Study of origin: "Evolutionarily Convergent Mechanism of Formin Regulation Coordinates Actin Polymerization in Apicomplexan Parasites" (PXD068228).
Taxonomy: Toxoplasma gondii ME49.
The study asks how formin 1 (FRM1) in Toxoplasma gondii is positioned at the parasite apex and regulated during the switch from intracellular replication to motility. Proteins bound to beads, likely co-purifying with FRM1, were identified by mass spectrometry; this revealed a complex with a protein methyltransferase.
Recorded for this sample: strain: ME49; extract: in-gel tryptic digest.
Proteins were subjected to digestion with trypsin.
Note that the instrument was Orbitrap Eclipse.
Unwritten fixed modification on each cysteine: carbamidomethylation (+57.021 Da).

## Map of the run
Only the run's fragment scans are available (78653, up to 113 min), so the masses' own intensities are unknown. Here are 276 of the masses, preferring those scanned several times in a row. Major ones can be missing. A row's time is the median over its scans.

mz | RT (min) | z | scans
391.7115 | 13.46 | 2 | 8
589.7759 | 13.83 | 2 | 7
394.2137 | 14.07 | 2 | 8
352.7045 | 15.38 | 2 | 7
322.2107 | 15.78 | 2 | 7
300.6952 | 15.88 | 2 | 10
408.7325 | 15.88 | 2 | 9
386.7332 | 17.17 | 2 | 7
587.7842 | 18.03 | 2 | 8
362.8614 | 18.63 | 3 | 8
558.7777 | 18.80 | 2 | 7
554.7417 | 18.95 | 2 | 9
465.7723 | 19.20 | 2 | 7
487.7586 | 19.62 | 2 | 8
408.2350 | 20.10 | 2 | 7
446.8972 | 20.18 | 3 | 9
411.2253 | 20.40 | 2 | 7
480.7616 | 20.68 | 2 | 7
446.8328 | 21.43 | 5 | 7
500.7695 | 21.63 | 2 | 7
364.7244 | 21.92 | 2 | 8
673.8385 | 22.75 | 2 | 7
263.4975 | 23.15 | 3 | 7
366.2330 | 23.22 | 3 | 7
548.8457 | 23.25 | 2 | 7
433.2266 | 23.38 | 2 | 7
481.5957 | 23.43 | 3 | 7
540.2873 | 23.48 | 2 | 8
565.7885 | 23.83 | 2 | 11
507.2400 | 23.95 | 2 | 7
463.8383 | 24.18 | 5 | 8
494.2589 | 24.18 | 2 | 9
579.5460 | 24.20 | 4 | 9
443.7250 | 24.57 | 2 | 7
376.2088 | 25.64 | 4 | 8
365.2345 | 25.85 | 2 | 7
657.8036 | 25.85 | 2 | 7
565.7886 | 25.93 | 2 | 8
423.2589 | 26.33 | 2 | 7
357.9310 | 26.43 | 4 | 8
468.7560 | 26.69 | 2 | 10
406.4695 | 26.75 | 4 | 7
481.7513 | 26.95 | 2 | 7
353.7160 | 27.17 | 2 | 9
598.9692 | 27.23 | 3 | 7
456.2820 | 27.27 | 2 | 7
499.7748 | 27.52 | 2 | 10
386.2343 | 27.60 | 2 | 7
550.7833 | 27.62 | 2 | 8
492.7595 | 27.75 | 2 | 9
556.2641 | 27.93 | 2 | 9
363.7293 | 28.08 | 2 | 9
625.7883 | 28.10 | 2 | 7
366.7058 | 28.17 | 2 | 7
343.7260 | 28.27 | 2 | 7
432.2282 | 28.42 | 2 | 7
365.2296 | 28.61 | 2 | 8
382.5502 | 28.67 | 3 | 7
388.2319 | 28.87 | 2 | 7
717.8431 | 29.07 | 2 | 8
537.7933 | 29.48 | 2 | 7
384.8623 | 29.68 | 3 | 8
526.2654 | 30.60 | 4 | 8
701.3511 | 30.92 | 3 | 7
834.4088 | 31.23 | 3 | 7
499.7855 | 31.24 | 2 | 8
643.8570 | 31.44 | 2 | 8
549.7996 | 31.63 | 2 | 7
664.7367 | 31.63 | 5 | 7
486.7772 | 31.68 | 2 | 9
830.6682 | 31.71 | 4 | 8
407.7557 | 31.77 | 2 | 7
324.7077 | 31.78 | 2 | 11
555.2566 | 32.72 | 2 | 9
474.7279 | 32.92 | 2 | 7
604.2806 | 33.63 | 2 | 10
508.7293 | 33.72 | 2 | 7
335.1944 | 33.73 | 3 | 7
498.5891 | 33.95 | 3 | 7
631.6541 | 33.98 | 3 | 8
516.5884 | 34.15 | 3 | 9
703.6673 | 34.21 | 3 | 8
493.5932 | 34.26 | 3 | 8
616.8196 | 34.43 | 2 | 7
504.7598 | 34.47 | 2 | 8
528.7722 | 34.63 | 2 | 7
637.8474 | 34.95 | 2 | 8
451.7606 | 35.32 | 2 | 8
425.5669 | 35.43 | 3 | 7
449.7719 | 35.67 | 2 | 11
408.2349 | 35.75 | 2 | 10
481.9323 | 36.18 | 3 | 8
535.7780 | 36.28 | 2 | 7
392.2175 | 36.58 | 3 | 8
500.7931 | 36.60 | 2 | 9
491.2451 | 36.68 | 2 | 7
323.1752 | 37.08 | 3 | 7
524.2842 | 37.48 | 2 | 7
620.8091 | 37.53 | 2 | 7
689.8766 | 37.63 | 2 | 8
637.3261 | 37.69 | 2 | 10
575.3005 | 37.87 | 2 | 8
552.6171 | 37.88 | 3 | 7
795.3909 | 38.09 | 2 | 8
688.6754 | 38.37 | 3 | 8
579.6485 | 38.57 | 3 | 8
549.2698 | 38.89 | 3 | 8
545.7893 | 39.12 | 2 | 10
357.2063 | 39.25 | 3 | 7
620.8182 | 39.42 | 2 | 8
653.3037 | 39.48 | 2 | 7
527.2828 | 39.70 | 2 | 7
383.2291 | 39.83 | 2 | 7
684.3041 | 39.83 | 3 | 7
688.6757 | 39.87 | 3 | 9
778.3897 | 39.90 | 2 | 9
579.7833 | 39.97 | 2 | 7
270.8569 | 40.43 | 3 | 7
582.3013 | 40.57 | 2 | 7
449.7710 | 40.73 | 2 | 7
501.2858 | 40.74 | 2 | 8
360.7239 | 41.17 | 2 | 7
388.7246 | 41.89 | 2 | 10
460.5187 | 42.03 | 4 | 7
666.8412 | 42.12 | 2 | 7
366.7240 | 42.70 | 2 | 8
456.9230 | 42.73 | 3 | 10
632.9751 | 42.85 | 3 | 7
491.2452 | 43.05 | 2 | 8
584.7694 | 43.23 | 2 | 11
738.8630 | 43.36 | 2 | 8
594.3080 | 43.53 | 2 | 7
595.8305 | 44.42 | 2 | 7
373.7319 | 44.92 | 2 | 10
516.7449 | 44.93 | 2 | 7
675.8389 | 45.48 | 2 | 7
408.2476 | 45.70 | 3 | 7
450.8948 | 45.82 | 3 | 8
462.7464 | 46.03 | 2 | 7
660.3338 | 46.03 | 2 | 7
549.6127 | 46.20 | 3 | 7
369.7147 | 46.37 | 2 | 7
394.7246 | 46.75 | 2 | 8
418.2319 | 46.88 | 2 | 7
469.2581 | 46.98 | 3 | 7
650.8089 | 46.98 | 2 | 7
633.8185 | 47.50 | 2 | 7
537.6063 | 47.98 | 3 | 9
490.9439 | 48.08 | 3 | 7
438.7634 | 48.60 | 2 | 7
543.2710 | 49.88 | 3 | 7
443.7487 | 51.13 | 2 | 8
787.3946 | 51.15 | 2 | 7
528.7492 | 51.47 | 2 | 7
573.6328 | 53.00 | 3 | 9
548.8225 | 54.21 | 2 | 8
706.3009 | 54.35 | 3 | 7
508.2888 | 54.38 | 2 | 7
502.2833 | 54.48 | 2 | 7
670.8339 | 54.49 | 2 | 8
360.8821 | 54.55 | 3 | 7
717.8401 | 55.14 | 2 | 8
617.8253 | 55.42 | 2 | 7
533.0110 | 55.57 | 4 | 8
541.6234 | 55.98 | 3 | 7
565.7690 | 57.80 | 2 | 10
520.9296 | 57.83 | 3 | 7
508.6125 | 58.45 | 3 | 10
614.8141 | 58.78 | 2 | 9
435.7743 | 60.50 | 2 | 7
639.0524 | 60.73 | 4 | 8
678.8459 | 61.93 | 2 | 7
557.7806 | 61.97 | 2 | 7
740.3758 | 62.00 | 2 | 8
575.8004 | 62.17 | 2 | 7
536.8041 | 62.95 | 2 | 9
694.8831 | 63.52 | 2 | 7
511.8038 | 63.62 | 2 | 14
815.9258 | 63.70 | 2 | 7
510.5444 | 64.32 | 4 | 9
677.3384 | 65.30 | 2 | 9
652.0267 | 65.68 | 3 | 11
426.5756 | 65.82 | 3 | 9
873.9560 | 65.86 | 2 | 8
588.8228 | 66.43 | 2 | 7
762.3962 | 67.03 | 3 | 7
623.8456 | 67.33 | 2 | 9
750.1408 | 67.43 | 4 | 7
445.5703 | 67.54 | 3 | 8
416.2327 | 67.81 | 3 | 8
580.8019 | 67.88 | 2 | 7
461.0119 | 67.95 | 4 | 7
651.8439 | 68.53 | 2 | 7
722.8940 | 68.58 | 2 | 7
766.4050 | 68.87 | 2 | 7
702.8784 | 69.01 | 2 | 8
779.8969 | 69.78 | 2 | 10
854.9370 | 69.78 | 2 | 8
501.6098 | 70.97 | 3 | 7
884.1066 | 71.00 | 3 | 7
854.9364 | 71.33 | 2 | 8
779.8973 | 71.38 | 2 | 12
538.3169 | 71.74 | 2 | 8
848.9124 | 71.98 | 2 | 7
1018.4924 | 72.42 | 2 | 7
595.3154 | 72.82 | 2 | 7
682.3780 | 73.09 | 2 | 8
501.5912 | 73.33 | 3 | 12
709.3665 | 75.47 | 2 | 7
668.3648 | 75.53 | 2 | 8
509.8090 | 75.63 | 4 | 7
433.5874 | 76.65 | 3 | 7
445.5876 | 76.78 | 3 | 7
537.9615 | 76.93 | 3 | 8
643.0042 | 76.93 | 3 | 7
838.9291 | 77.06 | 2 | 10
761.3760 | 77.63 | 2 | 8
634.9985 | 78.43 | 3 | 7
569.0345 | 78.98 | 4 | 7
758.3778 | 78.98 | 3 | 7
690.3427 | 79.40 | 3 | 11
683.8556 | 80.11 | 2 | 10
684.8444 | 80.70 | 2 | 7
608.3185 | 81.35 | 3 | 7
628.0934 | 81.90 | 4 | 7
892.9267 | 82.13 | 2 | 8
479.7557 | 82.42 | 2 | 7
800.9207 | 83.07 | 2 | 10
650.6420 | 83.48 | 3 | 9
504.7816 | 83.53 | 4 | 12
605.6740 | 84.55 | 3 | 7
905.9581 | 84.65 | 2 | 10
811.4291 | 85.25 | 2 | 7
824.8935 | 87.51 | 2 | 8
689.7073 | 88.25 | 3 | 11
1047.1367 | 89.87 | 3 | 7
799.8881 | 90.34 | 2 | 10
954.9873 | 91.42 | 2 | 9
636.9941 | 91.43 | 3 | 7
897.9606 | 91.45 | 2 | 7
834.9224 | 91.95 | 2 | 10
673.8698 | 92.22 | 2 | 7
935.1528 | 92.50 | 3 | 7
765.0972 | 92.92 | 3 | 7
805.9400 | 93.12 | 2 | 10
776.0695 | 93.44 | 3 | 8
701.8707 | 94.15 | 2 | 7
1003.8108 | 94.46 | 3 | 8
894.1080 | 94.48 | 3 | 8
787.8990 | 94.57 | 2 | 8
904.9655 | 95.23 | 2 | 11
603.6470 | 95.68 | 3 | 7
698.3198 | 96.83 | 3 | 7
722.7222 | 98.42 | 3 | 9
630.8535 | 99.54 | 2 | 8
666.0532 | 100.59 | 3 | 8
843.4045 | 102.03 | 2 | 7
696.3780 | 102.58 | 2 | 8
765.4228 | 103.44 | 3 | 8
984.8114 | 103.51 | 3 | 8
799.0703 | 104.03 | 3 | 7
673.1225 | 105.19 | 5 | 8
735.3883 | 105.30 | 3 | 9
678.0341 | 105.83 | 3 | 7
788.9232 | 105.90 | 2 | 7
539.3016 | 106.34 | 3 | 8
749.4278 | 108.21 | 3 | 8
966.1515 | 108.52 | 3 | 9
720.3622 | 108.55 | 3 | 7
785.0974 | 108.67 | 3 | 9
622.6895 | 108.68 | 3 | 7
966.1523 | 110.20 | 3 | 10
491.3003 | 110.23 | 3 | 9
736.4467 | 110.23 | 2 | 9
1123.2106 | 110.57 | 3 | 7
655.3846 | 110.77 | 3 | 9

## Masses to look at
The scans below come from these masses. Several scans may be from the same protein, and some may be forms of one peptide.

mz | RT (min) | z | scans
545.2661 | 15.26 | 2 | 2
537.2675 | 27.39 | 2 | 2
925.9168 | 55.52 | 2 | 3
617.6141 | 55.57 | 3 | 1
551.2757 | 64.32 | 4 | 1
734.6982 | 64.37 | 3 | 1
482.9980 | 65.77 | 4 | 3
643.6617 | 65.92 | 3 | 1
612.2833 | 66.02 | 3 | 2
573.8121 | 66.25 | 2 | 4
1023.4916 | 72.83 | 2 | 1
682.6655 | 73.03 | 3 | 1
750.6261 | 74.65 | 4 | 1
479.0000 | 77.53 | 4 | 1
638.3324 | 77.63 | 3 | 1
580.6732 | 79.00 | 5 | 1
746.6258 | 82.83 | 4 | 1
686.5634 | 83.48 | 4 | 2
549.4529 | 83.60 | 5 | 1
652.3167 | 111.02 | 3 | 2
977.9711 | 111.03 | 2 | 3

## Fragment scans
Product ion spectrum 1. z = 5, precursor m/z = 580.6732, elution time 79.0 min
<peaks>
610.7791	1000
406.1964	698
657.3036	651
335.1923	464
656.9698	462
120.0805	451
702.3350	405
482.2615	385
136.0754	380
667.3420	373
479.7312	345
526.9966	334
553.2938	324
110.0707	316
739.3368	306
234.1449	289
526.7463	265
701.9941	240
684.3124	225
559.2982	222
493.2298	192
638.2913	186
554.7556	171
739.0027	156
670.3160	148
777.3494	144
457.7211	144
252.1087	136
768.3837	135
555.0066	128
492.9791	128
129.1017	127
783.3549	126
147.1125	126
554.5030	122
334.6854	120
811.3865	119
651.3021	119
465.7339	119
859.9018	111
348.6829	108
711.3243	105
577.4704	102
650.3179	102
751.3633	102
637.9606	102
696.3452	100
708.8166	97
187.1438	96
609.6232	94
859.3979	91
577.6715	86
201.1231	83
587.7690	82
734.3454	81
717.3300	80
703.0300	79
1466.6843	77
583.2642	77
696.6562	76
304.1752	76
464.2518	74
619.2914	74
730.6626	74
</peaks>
Fragment ions:
147.1125 → y1 +K
234.1449 → y2 +S
335.1923 → y3 +T
482.2615 → y4 +F
553.2938 → y5 +A
667.3420 → y6 +N
768.3837 → y7 +T
717.3300 → y13^2+
304.1752 → b2 +RF
559.2982 → b5 +PGT
348.6829 → b6^2+ +H
811.3865 → b7 +D
406.1964 → b7^2+
479.7312 → b8^2+ +F
610.7791 → b10^2+ +FD
684.3124 → b11^2+ +F
1466.6843 → b12 +V
859.3979 → b14^2+ +HN
637.9606 → b16^3+ +HG
656.9698 → b17^3+ +G
711.3243 → b18^3+ +Y
129.1017 → y1-18
464.2518 → y4-18
650.3179 → y6-17
751.3633 → y7-17
457.7211 → y8-17^2+
583.2642 → y11-17^2+
708.8166 → y13-17^2+
252.1087 → internal HN
110.0707 → imm. H
120.0805 → imm. F
136.0754 → imm. Y
638.2913 → b16^3+ iso1
657.3036 → b17^3+ iso1
859.9018 → b14^2+ iso1
Plausible peptides:
1. RFPGTHDFFDFVHNHGGYTNAFTSK: 0.99
Protein: Rhoptry metalloprotease toxolysin TLN1 (TLN1, S8G9G0)

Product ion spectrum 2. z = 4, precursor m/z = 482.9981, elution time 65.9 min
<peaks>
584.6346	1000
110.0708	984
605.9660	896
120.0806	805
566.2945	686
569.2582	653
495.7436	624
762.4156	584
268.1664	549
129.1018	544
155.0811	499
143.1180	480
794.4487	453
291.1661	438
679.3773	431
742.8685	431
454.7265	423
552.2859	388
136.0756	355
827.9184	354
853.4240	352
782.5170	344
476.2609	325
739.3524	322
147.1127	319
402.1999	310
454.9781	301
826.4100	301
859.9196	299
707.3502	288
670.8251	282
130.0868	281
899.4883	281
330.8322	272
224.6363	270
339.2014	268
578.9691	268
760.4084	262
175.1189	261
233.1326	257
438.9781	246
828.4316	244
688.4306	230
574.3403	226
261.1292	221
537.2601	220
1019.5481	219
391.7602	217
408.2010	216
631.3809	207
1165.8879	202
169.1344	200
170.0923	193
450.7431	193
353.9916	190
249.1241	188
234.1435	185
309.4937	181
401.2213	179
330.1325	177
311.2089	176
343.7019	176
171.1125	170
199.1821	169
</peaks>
Fragment ions:
147.1127 → y1 +K
234.1435 → y2 +S
291.1661 → y3 +G
566.2945 → y5 +FQ
679.3773 → y6 +L
826.4100 → y7 +M[Oxidation]
670.8251 → y11^2+
739.3524 → y12^2+ +H
859.9196 → y15^2+ +GLA
605.9660 → y16^3+ +P
454.7265 → y16^4+
268.1664 → b3 +IPG
552.2859 → b10^2+
129.1018 → y1-18
130.0868 → y1-17
402.1999 → y4-17
762.4156 → y7-64
707.3502 → y12-64^2+
827.9184 → y15-64^2+
339.2014 → internal PGLA
476.2609 → internal PGLAH
110.0708 → imm. H
120.0806 → imm. F
454.9781 → y16^4+ iso1
Plausible peptides:
1. IPGLAHFTEHM[Oxidation]LFQGSK: 0.99
Protein: Rhoptry metalloprotease toxolysin TLN1 (TLN1, S8G9G0)

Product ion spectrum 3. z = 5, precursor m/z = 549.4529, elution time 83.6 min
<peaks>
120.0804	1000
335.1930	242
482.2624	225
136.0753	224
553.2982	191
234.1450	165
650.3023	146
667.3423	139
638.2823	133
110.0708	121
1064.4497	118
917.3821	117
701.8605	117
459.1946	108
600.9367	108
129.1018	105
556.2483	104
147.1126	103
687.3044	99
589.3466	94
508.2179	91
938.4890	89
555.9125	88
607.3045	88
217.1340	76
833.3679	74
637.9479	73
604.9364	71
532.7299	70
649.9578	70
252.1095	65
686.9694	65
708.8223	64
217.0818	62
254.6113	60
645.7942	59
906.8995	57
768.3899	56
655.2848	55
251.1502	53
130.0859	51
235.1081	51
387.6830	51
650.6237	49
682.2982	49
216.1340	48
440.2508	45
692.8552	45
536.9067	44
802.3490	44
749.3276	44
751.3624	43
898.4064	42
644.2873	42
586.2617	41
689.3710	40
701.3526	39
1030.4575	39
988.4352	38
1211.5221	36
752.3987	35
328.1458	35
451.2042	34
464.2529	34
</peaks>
Compared with scan 1, the neutral mass is about 156.10 Da lighter. Recurring here: scan 1's y1, y2, y3, y4, y5, y6 and y7. Shifted by that mass, divided by the ion's charge: that scan's b7 to 655.2848 (b6 here), b7^2+ to 328.1458 (b6^2+ here), b10^2+ to 532.7299 (b9^2+ here), b17^3+ to 604.9364 (b16^3+ here).
Fragment ions:
147.1126 → y1 +K
234.1450 → y2 +S
335.1930 → y3 +T
482.2624 → y4 +F
553.2982 → y5 +A
667.3423 → y6 +N
768.3899 → y7 +T
655.2848 → b6
328.1458 → b6^2+
802.3490 → b7 +F
1064.4497 → b9 +FD
532.7299 → b9^2+
1211.5221 → b10 +F
906.8995 → b16^2+
604.9364 → b16^3+
988.4352 → b17^2+ +Y
129.1018 → y1-18
130.0859 → y1-17
216.1340 → y2-18
464.2529 → y4-18
751.3624 → y7-17
708.8223 → y13-17^2+
217.1340 → a2
252.1095 → internal HN
508.2179 → internal PGTHD
110.0708 → imm. H
120.0804 → imm. F
136.0753 → imm. Y
Plausible peptides:
1. FPGTHDFFDFVHNHGGYTNAFTSK: 0.98
Protein: Rhoptry metalloprotease toxolysin TLN1 (TLN1, S8G9G0)

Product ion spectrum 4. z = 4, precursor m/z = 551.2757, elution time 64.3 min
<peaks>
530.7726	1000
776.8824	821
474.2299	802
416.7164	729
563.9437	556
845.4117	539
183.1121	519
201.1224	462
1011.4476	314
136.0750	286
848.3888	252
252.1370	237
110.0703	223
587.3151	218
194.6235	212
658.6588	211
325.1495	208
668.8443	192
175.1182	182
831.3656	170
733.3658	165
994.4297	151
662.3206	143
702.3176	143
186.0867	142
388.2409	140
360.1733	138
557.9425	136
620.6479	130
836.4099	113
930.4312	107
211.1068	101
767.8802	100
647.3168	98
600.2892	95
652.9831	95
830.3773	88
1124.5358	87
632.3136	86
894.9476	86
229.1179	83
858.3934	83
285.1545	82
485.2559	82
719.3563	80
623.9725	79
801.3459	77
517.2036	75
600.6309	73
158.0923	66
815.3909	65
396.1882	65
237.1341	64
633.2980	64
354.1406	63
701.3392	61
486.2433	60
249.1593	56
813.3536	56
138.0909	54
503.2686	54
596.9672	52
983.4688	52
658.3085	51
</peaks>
Fragment ions:
175.1182 → y1 +R
388.2409 → y3 +GR
194.6235 → y3^2+
503.2686 → y4 +D
252.1370 → y4^2+
360.1733 → y6^2+ +TD
416.7164 → y7^2+ +L
474.2299 → y8^2+ +D
530.7726 → y9^2+ +I
587.3151 → y10^2+ +I
668.8443 → y11^2+ +Y
733.3658 → y12^2+ +E
776.8824 → y13^2+ +S
845.4117 → y14^2+ +H
563.9437 → y14^3+
894.9476 → y15^2+ +V
596.9672 → y15^3+
620.6479 → y16^3+ +A
658.6588 → y17^3+ +N
229.1179 → b2 +EV
158.0923 → y1-17
485.2559 → y4-18
486.2433 → y4-17
600.2892 → y5-18
702.3176 → y6-17
815.3909 → y7-17
930.4312 → y8-17
767.8802 → y13-18^2+
836.4099 → y14-18^2+
211.1068 → b2-18
325.1495 → b3-18
396.1882 → b4-18
632.3136 → b6-18
633.2980 → b6-17
848.3888 → b8-18
1011.4476 → b9-18
1124.5358 → b10-18
201.1224 → a2
186.0867 → internal NA
237.1341 → internal VH
285.1545 → internal VNA
354.1406 → internal HSE
517.2036 → internal HSEY
110.0703 → imm. H
136.0750 → imm. Y
Plausible peptides:
1. EVNAVHSEYIIDLTDDGRR: 0.99
Protein: Rhoptry metalloprotease toxolysin TLN1 (TLN1, S8G9G0)

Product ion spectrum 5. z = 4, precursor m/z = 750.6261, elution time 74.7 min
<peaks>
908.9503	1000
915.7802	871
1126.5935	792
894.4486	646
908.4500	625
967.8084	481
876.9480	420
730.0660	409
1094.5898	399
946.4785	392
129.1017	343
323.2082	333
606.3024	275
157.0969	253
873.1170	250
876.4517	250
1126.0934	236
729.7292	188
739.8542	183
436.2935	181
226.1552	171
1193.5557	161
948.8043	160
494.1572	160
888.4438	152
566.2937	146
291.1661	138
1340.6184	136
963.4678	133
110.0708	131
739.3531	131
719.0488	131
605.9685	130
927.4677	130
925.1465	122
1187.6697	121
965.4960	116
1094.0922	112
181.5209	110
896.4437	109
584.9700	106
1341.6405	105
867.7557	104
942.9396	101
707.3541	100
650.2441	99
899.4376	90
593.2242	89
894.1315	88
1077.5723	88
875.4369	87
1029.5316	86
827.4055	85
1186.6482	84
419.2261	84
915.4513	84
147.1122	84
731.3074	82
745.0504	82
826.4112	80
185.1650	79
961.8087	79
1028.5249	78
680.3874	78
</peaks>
Against scan 2, this peptide measures about 1070.51 Da heavier. The peaks in common include scan 2's y1, y3, y5, y7, y12^2+ and y16^3+.
Fragment ions:
147.1122 → y1 +K
291.1661 → y3 +GS
419.2261 → y4 +Q
566.2937 → y5 +F
826.4112 → y7 +M[Oxidation]L
963.4678 → y8 +H
1193.5557 → y10 +TE
1340.6184 → y11 +F
739.3531 → y12^2+ +H
908.4500 → y16^2+
605.9685 → y16^3+
1077.5723 → y19^2+ +PKI
1126.0934 → y20^2+ +P
896.4437 → y24^3+
915.4513 → y25^3+ +G
157.0969 → b2 +VG
1028.5249 → y9-64
707.3541 → y12-64^2+
876.4517 → y16-64^2+
899.4376 → y16-18^2+
1094.0922 → y20-64^2+
731.3074 → b8-18
129.1017 → a2
323.2082 → internal PPK
436.2935 → internal PPKI
110.0708 → imm. H
606.3024 → y16^3+ iso1
739.8542 → y12^2+ iso1
876.9480 → y16-64^2+ iso1
908.9503 → y16^2+ iso1
1029.5316 → y9-64 iso1
Plausible peptides:
1. VGVGSM[Oxidation]SDPPKIPGLAHFTEHM[Oxidation]LFQGSK: 0.99
Protein: Rhoptry metalloprotease toxolysin TLN1 (TLN1, S8G9G0)

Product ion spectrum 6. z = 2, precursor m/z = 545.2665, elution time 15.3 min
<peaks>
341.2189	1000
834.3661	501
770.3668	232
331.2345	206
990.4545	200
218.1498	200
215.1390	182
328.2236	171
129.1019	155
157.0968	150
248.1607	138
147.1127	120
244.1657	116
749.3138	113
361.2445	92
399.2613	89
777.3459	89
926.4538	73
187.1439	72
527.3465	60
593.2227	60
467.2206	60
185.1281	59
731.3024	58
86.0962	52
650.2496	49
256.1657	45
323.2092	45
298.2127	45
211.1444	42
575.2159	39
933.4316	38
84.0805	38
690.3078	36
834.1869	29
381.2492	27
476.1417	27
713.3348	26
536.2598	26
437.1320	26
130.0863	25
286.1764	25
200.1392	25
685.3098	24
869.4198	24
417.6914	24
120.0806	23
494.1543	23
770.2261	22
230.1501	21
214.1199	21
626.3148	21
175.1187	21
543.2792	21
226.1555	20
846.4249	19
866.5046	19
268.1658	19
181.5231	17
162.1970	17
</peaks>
Fragment ions:
147.1127 → y1 +K
244.1657 → y2 +P
341.2189 → y3 +P
543.2792 → y5 +SD
690.3078 → y6 +M[Oxidation]
777.3459 → y7 +S
834.3661 → y8 +G
417.6914 → y8^2+
933.4316 → y9 +V
467.2206 → y9^2+
990.4545 → y10 +G
157.0968 → b2 +VG
256.1657 → b3 +V
749.3138 → b8
130.0863 → y1-17
226.1555 → y2-18
323.2092 → y3-18
626.3148 → y6-64
770.3668 → y8-64
926.4538 → y10-64
731.3024 → b8-18
129.1019 → a2
536.2598 → prec-18^2+
214.1199 → internal GVG
437.1320 → internal SM[Oxidation]SD
84.0805 → imm. K-17
Plausible peptides:
1. VGVGSM[Oxidation]SDPPK: 0.99
Protein: Rhoptry metalloprotease toxolysin TLN1 (TLN1, S8G9G0)

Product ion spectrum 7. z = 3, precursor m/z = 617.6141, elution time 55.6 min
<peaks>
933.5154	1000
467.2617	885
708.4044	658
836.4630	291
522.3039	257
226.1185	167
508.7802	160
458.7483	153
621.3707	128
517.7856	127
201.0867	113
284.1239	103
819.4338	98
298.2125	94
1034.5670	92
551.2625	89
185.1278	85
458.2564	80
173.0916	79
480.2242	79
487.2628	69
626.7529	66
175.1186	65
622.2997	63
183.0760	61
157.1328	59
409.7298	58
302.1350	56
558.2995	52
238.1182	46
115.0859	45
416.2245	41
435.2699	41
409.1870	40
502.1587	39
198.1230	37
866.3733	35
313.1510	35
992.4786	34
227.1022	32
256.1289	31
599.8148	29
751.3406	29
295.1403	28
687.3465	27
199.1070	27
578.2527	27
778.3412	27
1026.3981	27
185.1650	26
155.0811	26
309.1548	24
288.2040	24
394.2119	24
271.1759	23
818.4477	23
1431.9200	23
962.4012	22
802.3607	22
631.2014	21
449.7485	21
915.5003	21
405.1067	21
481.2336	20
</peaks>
Fragment ions:
175.1186 → y1 +R
409.1870 → y3 +SM[Oxidation]
480.2242 → y4 +A
551.2625 → y5 +A
622.2997 → y6 +A
751.3406 → y7 +E
866.3733 → y8 +D
1026.3981 → y9 +C
626.7529 → y11^2+ +PE
185.1278 → b2 +AL
298.2125 → b3 +L
416.2245 → y4-64
487.2628 → y5-64
558.2995 → y6-64
687.3465 → y7-64
962.4012 → y9-64
157.1328 → a2
Plausible peptides:
1. ALLVSDPECDEAAASM[Oxidation]R: 0.90
Protein: Rhoptry metalloprotease toxolysin TLN1 (TLN1, S8G9G0)
Apparently also in the isolation window: EATPQSVSFLR (2+), giving b2 201.0867, y2 288.2040, b3 302.1350, y3 435.2699, y4 522.3039, y5 621.3707, y6 708.4044, y7 836.4630, y8 933.5154, y9 1034.5670

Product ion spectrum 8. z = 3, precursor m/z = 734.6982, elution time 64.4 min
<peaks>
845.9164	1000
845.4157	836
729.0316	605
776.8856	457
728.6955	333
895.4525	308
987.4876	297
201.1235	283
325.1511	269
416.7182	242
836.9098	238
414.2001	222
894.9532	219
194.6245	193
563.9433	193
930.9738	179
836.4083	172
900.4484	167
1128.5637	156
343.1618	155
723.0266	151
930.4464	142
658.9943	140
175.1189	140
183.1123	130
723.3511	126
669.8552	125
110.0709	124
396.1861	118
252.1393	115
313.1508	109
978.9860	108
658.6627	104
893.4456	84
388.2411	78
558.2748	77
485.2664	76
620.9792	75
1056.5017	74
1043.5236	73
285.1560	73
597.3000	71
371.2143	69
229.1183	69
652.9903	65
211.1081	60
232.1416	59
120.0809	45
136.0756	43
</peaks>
Same neutral mass as scan 4, at another charge and at about the same time. Recurring here: scan 4's y3, y3^2+, y4^2+, y7^2+, y13^2+, y14^2+, y15^2+ and y17^3+.
Fragment ions:
175.1189 → y1 +R
388.2411 → y3 +GR
194.6245 → y3^2+
252.1393 → y4^2+ +D
416.7182 → y7^2+ +LTD
776.8856 → y13^2+
845.4157 → y14^2+ +H
894.9532 → y15^2+ +V
987.4876 → y17^2+ +NA
658.6627 → y17^3+
229.1183 → b2 +EV
343.1618 → b3 +N
414.2001 → b4 +A
371.2143 → y3-17
1043.5236 → y9-17
836.4083 → y14-18^2+
836.9098 → y14-17^2+
978.9860 → y17-17^2+
211.1081 → b2-18
325.1511 → b3-18
396.1861 → b4-18
201.1235 → a2
728.6955 → prec-18^3+
729.0316 → prec-17^3+
285.1560 → internal VNA
110.0709 → imm. H
136.0756 → imm. Y
658.9943 → y17^3+ iso1
845.9164 → y14^2+ iso1
895.4525 → y15^2+ iso1
Plausible peptides:
1. EVNAVHSEYIIDLTDDGRR: 0.99
Protein: Rhoptry metalloprotease toxolysin TLN1 (TLN1, S8G9G0)

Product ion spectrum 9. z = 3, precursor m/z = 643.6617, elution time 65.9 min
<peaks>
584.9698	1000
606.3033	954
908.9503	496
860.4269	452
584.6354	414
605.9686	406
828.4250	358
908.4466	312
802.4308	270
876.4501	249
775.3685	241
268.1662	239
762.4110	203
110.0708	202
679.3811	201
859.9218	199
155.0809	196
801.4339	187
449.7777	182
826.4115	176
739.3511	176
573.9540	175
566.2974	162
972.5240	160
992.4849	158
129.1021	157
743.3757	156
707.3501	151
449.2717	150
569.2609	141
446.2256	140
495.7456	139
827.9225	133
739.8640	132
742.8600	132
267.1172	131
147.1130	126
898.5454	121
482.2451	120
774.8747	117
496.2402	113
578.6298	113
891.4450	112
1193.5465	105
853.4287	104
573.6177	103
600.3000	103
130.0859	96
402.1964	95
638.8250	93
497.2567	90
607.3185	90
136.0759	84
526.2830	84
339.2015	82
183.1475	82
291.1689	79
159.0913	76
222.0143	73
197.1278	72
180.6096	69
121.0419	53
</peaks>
The same neutral mass as scan 2, in a different charge state and at about the same time. Shared peaks include scan 2's y1, y3, y5, y6, y7, y12^2+, y15^2+ and y16^3+.
Fragment ions:
147.1130 → y1 +K
291.1689 → y3 +GS
566.2974 → y5 +FQ
679.3811 → y6 +L
826.4115 → y7 +M[Oxidation]
482.2451 → y8^2+ +H
1193.5465 → y10 +TE
739.3511 → y12^2+ +HF
774.8747 → y13^2+ +A
859.9218 → y15^2+ +GL
573.6177 → y15^3+
908.4466 → y16^2+ +P
605.9686 → y16^3+
268.1662 → b3 +IPG
129.1021 → y1-18
130.0859 → y1-17
402.1964 → y4-17
707.3501 → y12-64^2+
827.9225 → y15-64^2+
876.4501 → y16-64^2+
183.1475 → a2
339.2015 → internal PGLA
110.0708 → imm. H
573.9540 → y15^3+ iso1
908.9503 → y16^2+ iso1
Plausible peptides:
1. IPGLAHFTEHM[Oxidation]LFQGSK: 0.99
Protein: Rhoptry metalloprotease toxolysin TLN1 (TLN1, S8G9G0)

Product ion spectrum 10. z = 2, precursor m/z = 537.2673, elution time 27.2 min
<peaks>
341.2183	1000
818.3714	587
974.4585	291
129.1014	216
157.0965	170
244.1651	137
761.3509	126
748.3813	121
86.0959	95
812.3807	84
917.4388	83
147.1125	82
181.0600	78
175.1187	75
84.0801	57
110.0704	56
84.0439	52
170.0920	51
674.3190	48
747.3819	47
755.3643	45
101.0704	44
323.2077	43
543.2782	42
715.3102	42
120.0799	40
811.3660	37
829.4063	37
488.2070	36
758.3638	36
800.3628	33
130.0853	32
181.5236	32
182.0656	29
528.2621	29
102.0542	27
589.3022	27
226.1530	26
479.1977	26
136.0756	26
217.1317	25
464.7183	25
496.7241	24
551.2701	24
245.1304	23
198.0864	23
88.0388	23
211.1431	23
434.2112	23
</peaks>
Relative to scan 6, the neutral mass is about 16.00 Da lighter. Recurring here: scan 6's b2, y1, y2, y3 and y5. Shifted by that mass: scan 6's y6 to 674.3190, y7 to 761.3509, y8 to 818.3714, y9 to 917.4388, y10 to 974.4585.
Fragment ions:
147.1125 → y1 +K
244.1651 → y2 +P
341.2183 → y3 +P
543.2782 → y5 +SD
674.3190 → y6 +M
761.3509 → y7 +S
818.3714 → y8 +G
917.4388 → y9 +V
974.4585 → y10 +G
157.0965 → b2 +VG
130.0853 → y1-17
226.1530 → y2-18
323.2077 → y3-18
800.3628 → y8-18
715.3102 → b8-18
129.1014 → a2
528.2621 → prec-18^2+
84.0801 → imm. K-17
88.0388 → imm. D
Plausible peptides:
1. VGVGSMSDPPK: 0.99
Protein: Rhoptry metalloprotease toxolysin TLN1 (TLN1, S8G9G0)

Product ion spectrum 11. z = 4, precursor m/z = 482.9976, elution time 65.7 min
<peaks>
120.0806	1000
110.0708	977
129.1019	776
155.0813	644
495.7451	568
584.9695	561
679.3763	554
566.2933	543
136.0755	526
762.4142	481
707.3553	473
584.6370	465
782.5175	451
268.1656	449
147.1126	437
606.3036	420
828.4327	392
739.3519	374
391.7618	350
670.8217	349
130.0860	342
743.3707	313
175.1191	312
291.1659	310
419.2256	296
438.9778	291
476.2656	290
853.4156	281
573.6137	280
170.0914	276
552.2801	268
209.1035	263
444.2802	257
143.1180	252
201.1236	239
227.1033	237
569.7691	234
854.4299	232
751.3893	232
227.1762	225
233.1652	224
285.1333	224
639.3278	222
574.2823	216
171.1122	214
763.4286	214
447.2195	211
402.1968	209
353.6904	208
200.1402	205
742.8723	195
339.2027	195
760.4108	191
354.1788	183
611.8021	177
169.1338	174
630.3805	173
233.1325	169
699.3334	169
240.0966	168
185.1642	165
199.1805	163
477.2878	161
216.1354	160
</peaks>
Same neutral mass as scan 9, in a different charge state and at about the same time. The peaks in common include scan 9's b3, y1, y3, y5, y6, y12^2+ and y15^3+.
Fragment ions:
147.1126 → y1 +K
291.1659 → y3 +GS
419.2256 → y4 +Q
566.2933 → y5 +F
679.3763 → y6 +L
670.8217 → y11^2+
739.3519 → y12^2+ +H
573.6137 → y15^3+ +GLA
268.1656 → b3 +IPG
552.2801 → b10^2+
129.1019 → y1-18
130.0860 → y1-17
216.1354 → y2-18
402.1968 → y4-17
762.4142 → y7-64
339.2027 → internal PGLA
110.0708 → imm. H
120.0806 → imm. F
Plausible peptides:
1. IPGLAHFTEHM[Oxidation]LFQGSK: 0.99
Protein: Rhoptry metalloprotease toxolysin TLN1 (TLN1, S8G9G0)

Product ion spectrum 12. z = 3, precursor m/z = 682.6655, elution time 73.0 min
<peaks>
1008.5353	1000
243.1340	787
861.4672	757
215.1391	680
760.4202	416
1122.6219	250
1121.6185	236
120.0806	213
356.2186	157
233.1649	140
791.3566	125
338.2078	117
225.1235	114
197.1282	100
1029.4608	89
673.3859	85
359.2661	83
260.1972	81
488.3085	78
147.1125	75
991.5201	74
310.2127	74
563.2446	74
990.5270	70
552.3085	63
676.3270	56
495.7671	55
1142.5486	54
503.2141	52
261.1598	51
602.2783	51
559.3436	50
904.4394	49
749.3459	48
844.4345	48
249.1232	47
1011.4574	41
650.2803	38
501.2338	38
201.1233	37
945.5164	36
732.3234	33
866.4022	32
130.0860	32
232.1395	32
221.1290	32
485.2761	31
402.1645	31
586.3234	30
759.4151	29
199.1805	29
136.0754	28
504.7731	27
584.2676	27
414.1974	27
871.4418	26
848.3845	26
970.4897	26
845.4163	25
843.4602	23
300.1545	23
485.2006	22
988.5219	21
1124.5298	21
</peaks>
Fragment ions:
232.1395 → y2 +GR
563.2446 → y5 +TDD
676.3270 → y6 +L
791.3566 → y7 +D
904.4394 → y8 +I
414.1974 → b4
866.4022 → b8
1029.4608 → b9 +Y
1142.5486 → b10 +I
848.3845 → b8-18
1011.4574 → b9-18
1124.5298 → b10-18
201.1233 → a2
136.0754 → imm. Y
Plausible peptides:
1. EVNAVHSEYIIDLTDDGR: 0.90
Protein: Rhoptry metalloprotease toxolysin TLN1 (TLN1, S8G9G0)
Apparently also in the isolation window: ELIFTSNAEVIK (2+), giving y1 147.1125, b2 243.1340, y2 260.1972, b3 356.2186, y3 359.2661, y4 488.3085, y5 559.3436, y6 673.3859, y7 760.4202, y8 861.4672, y9 1008.5353, y10 1121.6185

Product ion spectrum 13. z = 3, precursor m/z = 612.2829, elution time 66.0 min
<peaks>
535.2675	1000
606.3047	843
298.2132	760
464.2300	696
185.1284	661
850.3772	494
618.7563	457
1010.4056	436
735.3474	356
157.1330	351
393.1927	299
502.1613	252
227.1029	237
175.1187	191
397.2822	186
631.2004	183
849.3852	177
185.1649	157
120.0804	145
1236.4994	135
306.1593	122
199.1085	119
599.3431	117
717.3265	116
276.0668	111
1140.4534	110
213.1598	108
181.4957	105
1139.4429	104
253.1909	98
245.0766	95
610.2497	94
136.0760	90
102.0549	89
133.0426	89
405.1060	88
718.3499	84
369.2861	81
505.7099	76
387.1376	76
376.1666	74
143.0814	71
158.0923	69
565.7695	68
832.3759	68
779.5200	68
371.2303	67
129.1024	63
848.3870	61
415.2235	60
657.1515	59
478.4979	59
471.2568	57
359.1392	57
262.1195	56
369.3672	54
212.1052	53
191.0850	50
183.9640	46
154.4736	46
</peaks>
Against scan 7, this peptide measures about 15.99 Da lighter. Shared peaks include scan 7's b2, b3 and y1. Shifted by that mass: scan 7's y3 to 393.1927, y4 to 464.2300, y5 to 535.2675, y6 to 606.3047, y7 to 735.3474.
Fragment ions:
175.1187 → y1 +R
306.1593 → y2 +M
393.1927 → y3 +S
464.2300 → y4 +A
535.2675 → y5 +A
606.3047 → y6 +A
735.3474 → y7 +E
850.3772 → y8 +D
1010.4056 → y9 +C
505.7099 → y9^2+
1139.4429 → y10 +E
1236.4994 → y11 +P
618.7563 → y11^2+
185.1284 → b2 +AL
298.2132 → b3 +L
397.2822 → b4 +V
599.3431 → b6 +SD
158.0923 → y1-17
376.1666 → y3-17
717.3265 → y7-18
832.3759 → y8-18
610.2497 → y11-17^2+
157.1330 → a2
369.2861 → a4
143.0814 → internal AA
185.1649 → internal LV-28
199.1085 → internal PE-28
213.1598 → internal LV
227.1029 → internal PE
245.0766 → internal DE
276.0668 → internal CD
387.1376 → internal PEC
405.1060 → internal ECD
502.1613 → internal DPEC
631.2004 → internal PECDE
102.0549 → imm. E
133.0426 → imm. C(cam)
1140.4534 → y10 iso1
Plausible peptides:
1. ALLVSDPECDEAAASMR: 0.99
Protein: Rhoptry metalloprotease toxolysin TLN1 (TLN1, S8G9G0)

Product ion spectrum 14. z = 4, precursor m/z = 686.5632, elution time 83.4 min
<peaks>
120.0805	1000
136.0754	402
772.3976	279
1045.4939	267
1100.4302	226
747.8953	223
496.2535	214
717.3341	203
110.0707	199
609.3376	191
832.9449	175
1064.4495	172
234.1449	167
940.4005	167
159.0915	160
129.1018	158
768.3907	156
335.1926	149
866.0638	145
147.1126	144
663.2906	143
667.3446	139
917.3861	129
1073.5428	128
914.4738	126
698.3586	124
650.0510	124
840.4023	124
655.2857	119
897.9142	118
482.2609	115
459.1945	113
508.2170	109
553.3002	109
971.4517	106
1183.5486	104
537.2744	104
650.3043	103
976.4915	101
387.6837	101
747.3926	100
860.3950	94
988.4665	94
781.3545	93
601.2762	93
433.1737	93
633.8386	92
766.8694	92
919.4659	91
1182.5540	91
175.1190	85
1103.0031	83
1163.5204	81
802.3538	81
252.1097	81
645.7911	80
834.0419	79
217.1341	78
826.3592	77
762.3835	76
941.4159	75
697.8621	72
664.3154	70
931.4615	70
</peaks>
The same neutral mass as scan 3, in a different charge state and at about the same time. Shared peaks include scan 3's b9, y1, y2, y3, y4, y5, y6 and y7.
Fragment ions:
147.1126 → y1 +K
234.1449 → y2 +S
335.1926 → y3 +T
482.2609 → y4 +F
553.3002 → y5 +A
667.3446 → y6 +N
768.3907 → y7 +T
931.4615 → y8 +Y
988.4665 → y9 +G
1045.4939 → y10 +G
1182.5540 → y11 +H
717.3341 → y13^2+ +HN
766.8694 → y14^2+ +V
840.4023 → y15^2+ +F
897.9142 → y16^2+ +D
971.4517 → y17^2+ +F
866.0638 → y23^3+
655.2857 → b6
802.3538 → b7 +F
1064.4495 → b9 +FD
781.3545 → b13^2+
129.1018 → y1-18
159.0915 → y3-18^2+
217.1341 → a2
252.1097 → internal HN
508.2170 → internal PGTHD
110.0707 → imm. H
120.0805 → imm. F
136.0754 → imm. Y
1183.5486 → y11 iso1
Plausible peptides:
1. FPGTHDFFDFVHNHGGYTNAFTSK: 0.99
Protein: Rhoptry metalloprotease toxolysin TLN1 (TLN1, S8G9G0)
Apparently also in the isolation window: EDGPGSEGLSGPGFYLYTGR (3+), giving y1 175.1190, y4 496.2535, y5 609.3376, y6 772.3976, y7 919.4659, y8 976.4915, y9 1073.5428

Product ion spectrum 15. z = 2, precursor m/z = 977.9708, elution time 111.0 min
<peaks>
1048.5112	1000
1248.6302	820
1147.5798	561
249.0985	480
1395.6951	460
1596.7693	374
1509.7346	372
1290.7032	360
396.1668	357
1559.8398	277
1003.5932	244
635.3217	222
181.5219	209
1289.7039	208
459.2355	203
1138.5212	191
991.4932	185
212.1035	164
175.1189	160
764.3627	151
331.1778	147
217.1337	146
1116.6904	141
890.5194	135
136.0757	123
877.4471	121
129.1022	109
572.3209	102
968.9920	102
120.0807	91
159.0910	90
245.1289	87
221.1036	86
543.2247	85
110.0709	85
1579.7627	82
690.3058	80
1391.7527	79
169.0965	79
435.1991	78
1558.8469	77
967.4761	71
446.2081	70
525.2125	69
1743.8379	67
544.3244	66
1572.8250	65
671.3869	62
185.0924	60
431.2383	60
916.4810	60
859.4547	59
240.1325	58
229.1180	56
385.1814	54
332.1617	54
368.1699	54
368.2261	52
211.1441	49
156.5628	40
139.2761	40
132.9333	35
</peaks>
Fragment ions:
175.1189 → y1 +R
435.1991 → y3 +ME
635.3217 → y5 +SL
764.3627 → y6 +E
877.4471 → y7 +L
991.4932 → y8 +N
1048.5112 → y9 +G
1147.5798 → y10 +V
1248.6302 → y11 +T
1395.6951 → y12 +F
1509.7346 → y13 +N
1596.7693 → y14 +S
1743.8379 → y15 +F
212.1035 → b3 +GGP
446.2081 → b5 +FS
543.2247 → b6-17
217.1337 → internal PF-28
245.1289 → internal PF
332.1617 → internal PFS
120.0807 → imm. F
Plausible peptides:
1. GGPFSNFTVGNLESLMER: 0.99
Protein: Rhoptry metalloprotease toxolysin TLN1 (TLN1, S8G9G0)

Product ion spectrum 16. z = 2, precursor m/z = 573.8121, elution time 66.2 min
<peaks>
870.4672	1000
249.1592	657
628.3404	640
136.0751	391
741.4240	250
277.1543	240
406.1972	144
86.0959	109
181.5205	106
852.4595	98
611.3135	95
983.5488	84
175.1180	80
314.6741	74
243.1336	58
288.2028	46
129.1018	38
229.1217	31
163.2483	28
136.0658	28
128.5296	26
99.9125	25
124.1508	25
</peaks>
Fragment ions:
175.1180 → y1 +R
288.2028 → y2 +L
628.3404 → y5 +PNE
314.6741 → y5^2+
741.4240 → y6 +L
870.4672 → y7 +E
983.5488 → y8 +I
277.1543 → b2 +YI
406.1972 → b3 +E
611.3135 → y5-17
852.4595 → y7-18
249.1592 → a2
243.1336 → internal IE
86.0959 → imm. L/I
136.0751 → imm. Y
Plausible peptides:
1. YIELPNELR: 0.99
Protein: Rhoptry metalloprotease toxolysin TLN1 (TLN1, S8G9G0)

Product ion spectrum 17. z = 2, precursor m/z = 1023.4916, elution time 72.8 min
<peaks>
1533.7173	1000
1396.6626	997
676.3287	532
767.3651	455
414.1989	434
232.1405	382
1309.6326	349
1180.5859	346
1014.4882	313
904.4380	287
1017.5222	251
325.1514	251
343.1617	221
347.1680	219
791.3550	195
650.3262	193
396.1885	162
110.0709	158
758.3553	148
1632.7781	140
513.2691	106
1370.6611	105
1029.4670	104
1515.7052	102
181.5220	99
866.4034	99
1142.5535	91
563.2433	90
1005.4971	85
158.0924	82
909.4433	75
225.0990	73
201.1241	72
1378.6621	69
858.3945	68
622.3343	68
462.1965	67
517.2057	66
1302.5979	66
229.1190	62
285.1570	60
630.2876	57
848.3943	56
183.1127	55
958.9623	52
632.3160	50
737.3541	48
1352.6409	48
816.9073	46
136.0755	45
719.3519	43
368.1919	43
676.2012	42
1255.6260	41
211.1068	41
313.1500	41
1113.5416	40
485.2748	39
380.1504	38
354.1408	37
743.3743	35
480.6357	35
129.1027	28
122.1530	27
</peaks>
Same neutral mass as scan 12, in a different charge state and at about the same time. Shared peaks include scan 12's b8, b9, b10, y2, y5, y6, y7 and y8.
Fragment ions:
232.1405 → y2 +GR
347.1680 → y3 +D
462.1965 → y4 +D
563.2433 → y5 +T
676.3287 → y6 +L
791.3550 → y7 +D
904.4380 → y8 +I
1017.5222 → y9 +I
1180.5859 → y10 +Y
1309.6326 → y11 +E
1396.6626 → y12 +S
1533.7173 → y13 +H
767.3651 → y13^2+
1632.7781 → y14 +V
909.4433 → y16^2+ +NA
229.1190 → b2 +EV
343.1617 → b3 +N
414.1989 → b4 +A
513.2691 → b5 +V
650.3262 → b6 +H
737.3541 → b7 +S
866.4034 → b8 +E
1029.4670 → b9 +Y
1142.5535 → b10 +I
1255.6260 → b11 +I
1370.6611 → b12 +D
158.0924 → y1-17
1378.6621 → y12-18
1515.7052 → y13-18
758.3553 → y13-18^2+
211.1068 → b2-18
325.1514 → b3-18
396.1885 → b4-18
632.3160 → b6-18
719.3519 → b7-18
848.3943 → b8-18
1352.6409 → b12-18
201.1241 → a2
485.2748 → a5
622.3343 → a6
1014.4882 → prec-18^2+
225.0990 → internal HS
285.1570 → internal VNA
354.1408 → internal HSE
517.2057 → internal HSEY
110.0709 → imm. H
136.0755 → imm. Y
Plausible peptides:
1. EVNAVHSEYIIDLTDDGR: 0.99
Protein: Rhoptry metalloprotease toxolysin TLN1 (TLN1, S8G9G0)

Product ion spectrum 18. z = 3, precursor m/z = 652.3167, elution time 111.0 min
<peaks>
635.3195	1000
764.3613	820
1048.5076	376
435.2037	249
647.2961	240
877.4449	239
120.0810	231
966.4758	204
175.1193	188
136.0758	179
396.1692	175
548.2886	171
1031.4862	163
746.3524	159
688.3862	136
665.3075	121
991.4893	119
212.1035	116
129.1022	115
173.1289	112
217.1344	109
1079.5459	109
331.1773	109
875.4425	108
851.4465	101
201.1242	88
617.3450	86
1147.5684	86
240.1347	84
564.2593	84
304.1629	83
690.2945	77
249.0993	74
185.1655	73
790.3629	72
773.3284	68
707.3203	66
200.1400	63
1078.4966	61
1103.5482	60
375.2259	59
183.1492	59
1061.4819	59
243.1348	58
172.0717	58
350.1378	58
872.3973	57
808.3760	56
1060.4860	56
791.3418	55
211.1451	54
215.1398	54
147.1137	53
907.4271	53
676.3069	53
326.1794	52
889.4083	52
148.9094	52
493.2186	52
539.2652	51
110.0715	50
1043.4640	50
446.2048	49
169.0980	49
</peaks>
Same neutral mass as scan 15, at another charge and at about the same time. Shared peaks include that scan's y1, y3, y5, y6, y7, y8, y9 and y10.
Fragment ions:
175.1193 → y1 +R
304.1629 → y2 +E
435.2037 → y3 +M
548.2886 → y4 +L
635.3195 → y5 +S
764.3613 → y6 +E
877.4449 → y7 +L
991.4893 → y8 +N
1048.5076 → y9 +G
1147.5684 → y10 +V
212.1035 → b3 +GGP
446.2048 → b5 +FS
707.3203 → b7 +NF
907.4271 → b9 +TV
1078.4966 → b11 +GN
746.3524 → y6-18
1031.4862 → y9-17
690.2945 → b7-17
790.3629 → b8-18
791.3418 → b8-17
1060.4860 → b11-18
1061.4819 → b11-17
172.0717 → internal GN
173.1289 → internal TV-28
201.1242 → internal TV
215.1398 → internal LE-28
243.1348 → internal LE
120.0810 → imm. F
Plausible peptides:
1. GGPFSNFTVGNLESLMER: 0.99
Protein: Rhoptry metalloprotease toxolysin TLN1 (TLN1, S8G9G0)

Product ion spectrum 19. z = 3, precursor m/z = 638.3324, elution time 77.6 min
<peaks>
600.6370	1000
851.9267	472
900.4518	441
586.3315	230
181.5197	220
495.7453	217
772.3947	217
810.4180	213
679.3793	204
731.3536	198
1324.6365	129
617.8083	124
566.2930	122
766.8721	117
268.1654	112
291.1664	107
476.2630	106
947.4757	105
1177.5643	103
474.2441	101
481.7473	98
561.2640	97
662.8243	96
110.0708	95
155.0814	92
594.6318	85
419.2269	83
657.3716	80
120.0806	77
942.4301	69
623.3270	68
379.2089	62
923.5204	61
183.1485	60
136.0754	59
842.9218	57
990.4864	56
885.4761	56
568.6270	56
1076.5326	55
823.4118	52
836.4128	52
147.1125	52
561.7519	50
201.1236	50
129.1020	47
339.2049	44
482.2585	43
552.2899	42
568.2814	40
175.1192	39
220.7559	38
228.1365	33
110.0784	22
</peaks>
Compared with scan 11, this peptide measures about 15.99 Da lighter. Recurring here: scan 11's b3, b10^2+, y1, y3, y4, y5 and y6. Moved by the same mass, divided by the ion's charge: that scan's y11^2+ to 662.8243, y12^2+ to 731.3536, y15^3+ to 568.2814.
Fragment ions:
147.1125 → y1 +K
291.1664 → y3 +GS
419.2269 → y4 +Q
566.2930 → y5 +F
679.3793 → y6 +L
810.4180 → y7 +M
947.4757 → y8 +H
474.2441 → y8^2+
1076.5326 → y9 +E
1177.5643 → y10 +T
1324.6365 → y11 +F
662.8243 → y11^2+
731.3536 → y12^2+ +H
766.8721 → y13^2+ +A
823.4118 → y14^2+ +L
851.9267 → y15^2+ +G
568.2814 → y15^3+
900.4518 → y16^2+ +P
600.6370 → y16^3+
268.1654 → b3 +IPG
552.2899 → b10^2+
617.8083 → b11^2+ +M
129.1020 → y1-18
842.9218 → y15-18^2+
183.1485 → a2
155.0814 → internal PG
339.2049 → internal PGLA
379.2089 → internal GLAH
476.2630 → internal PGLAH
110.0708 → imm. H
120.0806 → imm. F
Plausible peptides:
1. IPGLAHFTEHMLFQGSK: 0.99
Protein: Rhoptry metalloprotease toxolysin TLN1 (TLN1, S8G9G0)

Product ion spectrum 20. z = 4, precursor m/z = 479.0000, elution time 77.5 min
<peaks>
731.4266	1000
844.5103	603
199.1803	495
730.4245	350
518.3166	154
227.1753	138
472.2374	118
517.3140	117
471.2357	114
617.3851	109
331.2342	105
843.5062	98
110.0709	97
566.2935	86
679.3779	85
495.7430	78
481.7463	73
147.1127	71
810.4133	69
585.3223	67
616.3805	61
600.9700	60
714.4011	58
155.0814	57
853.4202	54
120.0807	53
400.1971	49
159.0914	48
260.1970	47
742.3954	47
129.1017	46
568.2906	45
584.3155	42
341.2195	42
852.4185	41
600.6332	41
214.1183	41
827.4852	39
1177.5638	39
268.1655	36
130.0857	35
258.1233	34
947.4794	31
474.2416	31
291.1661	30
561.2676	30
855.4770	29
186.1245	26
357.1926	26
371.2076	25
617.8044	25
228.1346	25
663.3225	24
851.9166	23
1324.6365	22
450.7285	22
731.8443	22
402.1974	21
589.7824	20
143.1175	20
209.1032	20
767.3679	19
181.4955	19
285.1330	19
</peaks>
The same neutral mass as scan 19, in a different charge state and at about the same time. Shared peaks include that scan's y6, y7, y8, y8^2+, y10, y11, y15^2+ and y16^3+.
Fragment ions:
147.1127 → y1 +K
291.1661 → y3 +GS
566.2935 → y5 +FQ
679.3779 → y6 +L
810.4133 → y7 +M
947.4794 → y8 +H
474.2416 → y8^2+
1177.5638 → y10 +TE
1324.6365 → y11 +F
851.9166 → y15^2+
600.6332 → y16^3+ +P
450.7285 → y16^4+
268.1655 → b3 +IPG
617.8044 → b11^2+
129.1017 → y1-18
130.0857 → y1-17
402.1974 → y4-17
110.0709 → imm. H
120.0807 → imm. F
600.9700 → y16^3+ iso1
852.4185 → y15^2+ iso1
Plausible peptides:
1. IPGLAHFTEHMLFQGSK: 0.99
Protein: Rhoptry metalloprotease toxolysin TLN1 (TLN1, S8G9G0)
Apparently also in the isolation window: ILNVWALK (2+), giving b2 227.1753, y2 260.1970, y3 331.2342, b3 341.2195, y4 517.3140, y5 616.3805, y6 730.4245, y7 843.5062

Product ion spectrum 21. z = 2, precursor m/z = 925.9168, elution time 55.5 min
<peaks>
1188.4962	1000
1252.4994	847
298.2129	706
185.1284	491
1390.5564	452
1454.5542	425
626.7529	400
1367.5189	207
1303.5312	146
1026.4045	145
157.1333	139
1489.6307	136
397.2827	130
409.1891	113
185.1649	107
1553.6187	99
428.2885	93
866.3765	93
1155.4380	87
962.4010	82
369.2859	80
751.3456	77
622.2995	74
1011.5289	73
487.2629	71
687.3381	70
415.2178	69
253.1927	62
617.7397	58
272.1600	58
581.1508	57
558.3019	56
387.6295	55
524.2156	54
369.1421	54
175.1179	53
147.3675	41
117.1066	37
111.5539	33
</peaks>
The same neutral mass as scan 7, at another charge and at about the same time. The peaks in common include that scan's b3, y1, y3, y6, y7, y8, y9 and y11^2+.
Fragment ions:
175.1179 → y1 +R
409.1891 → y3 +SM[Oxidation]
622.2995 → y6 +AAA
751.3456 → y7 +E
866.3765 → y8 +D
1026.4045 → y9 +C
1155.4380 → y10 +E
1252.4994 → y11 +P
626.7529 → y11^2+
1367.5189 → y12 +D
1454.5542 → y13 +S
1553.6187 → y14 +V
185.1284 → b2 +AL
298.2129 → b3 +L
397.2827 → b4 +V
487.2629 → y5-64
558.3019 → y6-64
962.4010 → y9-64
1188.4962 → y11-64
617.7397 → y11-18^2+
1303.5312 → y12-64
1390.5564 → y13-64
1489.6307 → y14-64
157.1333 → a2
369.2859 → a4
415.2178 → internal LVSD
Plausible peptides:
1. ALLVSDPECDEAAASM[Oxidation]R: 0.99
Protein: Rhoptry metalloprotease toxolysin TLN1 (TLN1, S8G9G0)

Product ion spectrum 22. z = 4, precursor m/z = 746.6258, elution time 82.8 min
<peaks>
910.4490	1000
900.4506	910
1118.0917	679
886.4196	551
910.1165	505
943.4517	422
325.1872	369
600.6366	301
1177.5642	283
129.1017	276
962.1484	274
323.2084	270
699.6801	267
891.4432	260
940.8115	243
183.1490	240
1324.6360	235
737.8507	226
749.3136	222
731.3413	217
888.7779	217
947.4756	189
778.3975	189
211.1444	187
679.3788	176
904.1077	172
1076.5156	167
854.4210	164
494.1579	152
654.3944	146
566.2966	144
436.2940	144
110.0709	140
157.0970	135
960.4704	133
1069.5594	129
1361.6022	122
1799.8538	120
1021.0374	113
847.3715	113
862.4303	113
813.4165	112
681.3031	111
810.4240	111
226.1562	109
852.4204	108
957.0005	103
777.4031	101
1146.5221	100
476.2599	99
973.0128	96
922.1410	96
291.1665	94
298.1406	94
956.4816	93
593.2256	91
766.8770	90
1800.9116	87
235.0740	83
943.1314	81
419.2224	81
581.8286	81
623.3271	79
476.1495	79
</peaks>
Compared with scan 5, the neutral mass is about 16.00 Da lighter. Shared peaks include scan 5's b2, y3, y4 and y5. Moved by the same mass, divided by the ion's charge: that scan's y7 to 810.4240, y8 to 947.4756, y10 to 1177.5642, y11 to 1324.6360, y12^2+ to 731.3413.
Fragment ions:
291.1665 → y3 +GSK
419.2224 → y4 +Q
566.2966 → y5 +F
679.3788 → y6 +L
810.4240 → y7 +M
947.4756 → y8 +H
1076.5156 → y9 +E
1177.5642 → y10 +T
1324.6360 → y11 +F
731.3413 → y12^2+ +H
766.8770 → y13^2+ +A
1799.8538 → y16 +PGL
900.4506 → y16^2+
600.6366 → y16^3+
957.0005 → y17^2+ +I
1021.0374 → y18^2+ +K
1069.5594 → y19^2+ +P
1118.0917 → y20^2+ +P
910.1165 → y25^3+
943.1314 → y26^3+ +V
962.1484 → y27^3+ +G
157.0970 → b2 +VG
749.3136 → b8
891.4432 → y16-18^2+
129.1017 → a2
183.1490 → internal IP-28
211.1444 → internal IP
226.1562 → internal PK
235.0740 → internal SM[Oxidation]
323.2084 → internal PPK
436.2940 → internal PPKI
476.2599 → internal PGLAH
623.3271 → internal PGLAHF
110.0709 → imm. H
910.4490 → y25^3+ iso1
Plausible peptides:
1. VGVGSM[Oxidation]SDPPKIPGLAHFTEHMLFQGSK: 0.99
Protein: Rhoptry metalloprotease toxolysin TLN1 (TLN1, S8G9G0)

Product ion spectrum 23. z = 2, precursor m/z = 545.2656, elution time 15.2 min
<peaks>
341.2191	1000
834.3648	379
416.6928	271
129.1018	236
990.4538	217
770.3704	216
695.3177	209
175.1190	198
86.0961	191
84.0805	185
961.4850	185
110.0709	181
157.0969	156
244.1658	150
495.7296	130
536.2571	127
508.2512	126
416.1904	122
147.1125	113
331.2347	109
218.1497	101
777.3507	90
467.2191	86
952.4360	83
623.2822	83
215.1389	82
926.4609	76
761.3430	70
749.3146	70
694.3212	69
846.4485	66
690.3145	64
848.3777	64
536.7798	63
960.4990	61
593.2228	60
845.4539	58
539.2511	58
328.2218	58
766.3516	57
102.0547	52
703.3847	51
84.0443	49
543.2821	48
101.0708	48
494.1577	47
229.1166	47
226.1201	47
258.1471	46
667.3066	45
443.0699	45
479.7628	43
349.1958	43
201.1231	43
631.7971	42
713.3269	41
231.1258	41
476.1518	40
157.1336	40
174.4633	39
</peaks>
Same precursor as scan 6 and at about the same time. Recurring here: scan 6's y2, y3, y5, y6, y7, y8, y9^2+ and y10.
Fragment ions:
147.1125 → y1 +K
244.1658 → y2 +P
341.2191 → y3 +P
543.2821 → y5 +SD
690.3145 → y6 +M[Oxidation]
777.3507 → y7 +S
834.3648 → y8 +G
467.2191 → y9^2+ +V
990.4538 → y10 +G
495.7296 → y10^2+
157.0969 → b2 +VG
749.3146 → b8
770.3704 → y8-64
926.4609 → y10-64
129.1018 → a2
536.2571 → prec-18^2+
84.0805 → imm. K-17
Plausible peptides:
1. VGVGSM[Oxidation]SDPPK: 0.99
Protein: Rhoptry metalloprotease toxolysin TLN1 (TLN1, S8G9G0)

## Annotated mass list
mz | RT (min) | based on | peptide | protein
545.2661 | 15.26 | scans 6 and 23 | VGVGSM[Oxidation]SDPPK | TLN1
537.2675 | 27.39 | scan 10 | VGVGSMSDPPK | TLN1
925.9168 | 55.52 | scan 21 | ALLVSDPECDEAAASM[Oxidation]R | TLN1
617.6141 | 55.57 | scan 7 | ALLVSDPECDEAAASM[Oxidation]R | TLN1
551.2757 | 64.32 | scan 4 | EVNAVHSEYIIDLTDDGRR | TLN1
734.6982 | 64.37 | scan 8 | EVNAVHSEYIIDLTDDGRR | TLN1
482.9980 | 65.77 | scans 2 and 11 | IPGLAHFTEHM[Oxidation]LFQGSK | TLN1
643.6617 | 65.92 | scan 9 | IPGLAHFTEHM[Oxidation]LFQGSK | TLN1
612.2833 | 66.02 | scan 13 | ALLVSDPECDEAAASMR | TLN1
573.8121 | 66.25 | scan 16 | YIELPNELR | TLN1
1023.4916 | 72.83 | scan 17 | EVNAVHSEYIIDLTDDGR | TLN1
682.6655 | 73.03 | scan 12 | EVNAVHSEYIIDLTDDGR | TLN1
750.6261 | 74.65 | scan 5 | VGVGSM[Oxidation]SDPPKIPGLAHFTEHM[Oxidation]LFQGSK | TLN1
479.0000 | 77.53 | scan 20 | IPGLAHFTEHMLFQGSK | TLN1
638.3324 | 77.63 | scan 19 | IPGLAHFTEHMLFQGSK | TLN1
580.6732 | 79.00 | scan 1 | RFPGTHDFFDFVHNHGGYTNAFTSK | TLN1
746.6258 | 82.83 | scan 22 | VGVGSM[Oxidation]SDPPKIPGLAHFTEHMLFQGSK | TLN1
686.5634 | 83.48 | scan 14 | FPGTHDFFDFVHNHGGYTNAFTSK | TLN1
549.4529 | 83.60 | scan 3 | FPGTHDFFDFVHNHGGYTNAFTSK | TLN1
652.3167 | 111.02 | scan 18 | GGPFSNFTVGNLESLMER | TLN1
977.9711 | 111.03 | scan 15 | GGPFSNFTVGNLESLMER | TLN1

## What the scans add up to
- Scans 1, 2, 3, 4, 5, 6, 7, 8, 9, 10, 11, 12, 13, 14, 15, 16, 17, 18, 19, 20, 21, 22 and 23: 10 peptides of Rhoptry metalloprotease toxolysin TLN1 (TLN1, S8G9G0). These scans cover residues 84-162, 200-218 and 229-246 of its 1645 residues.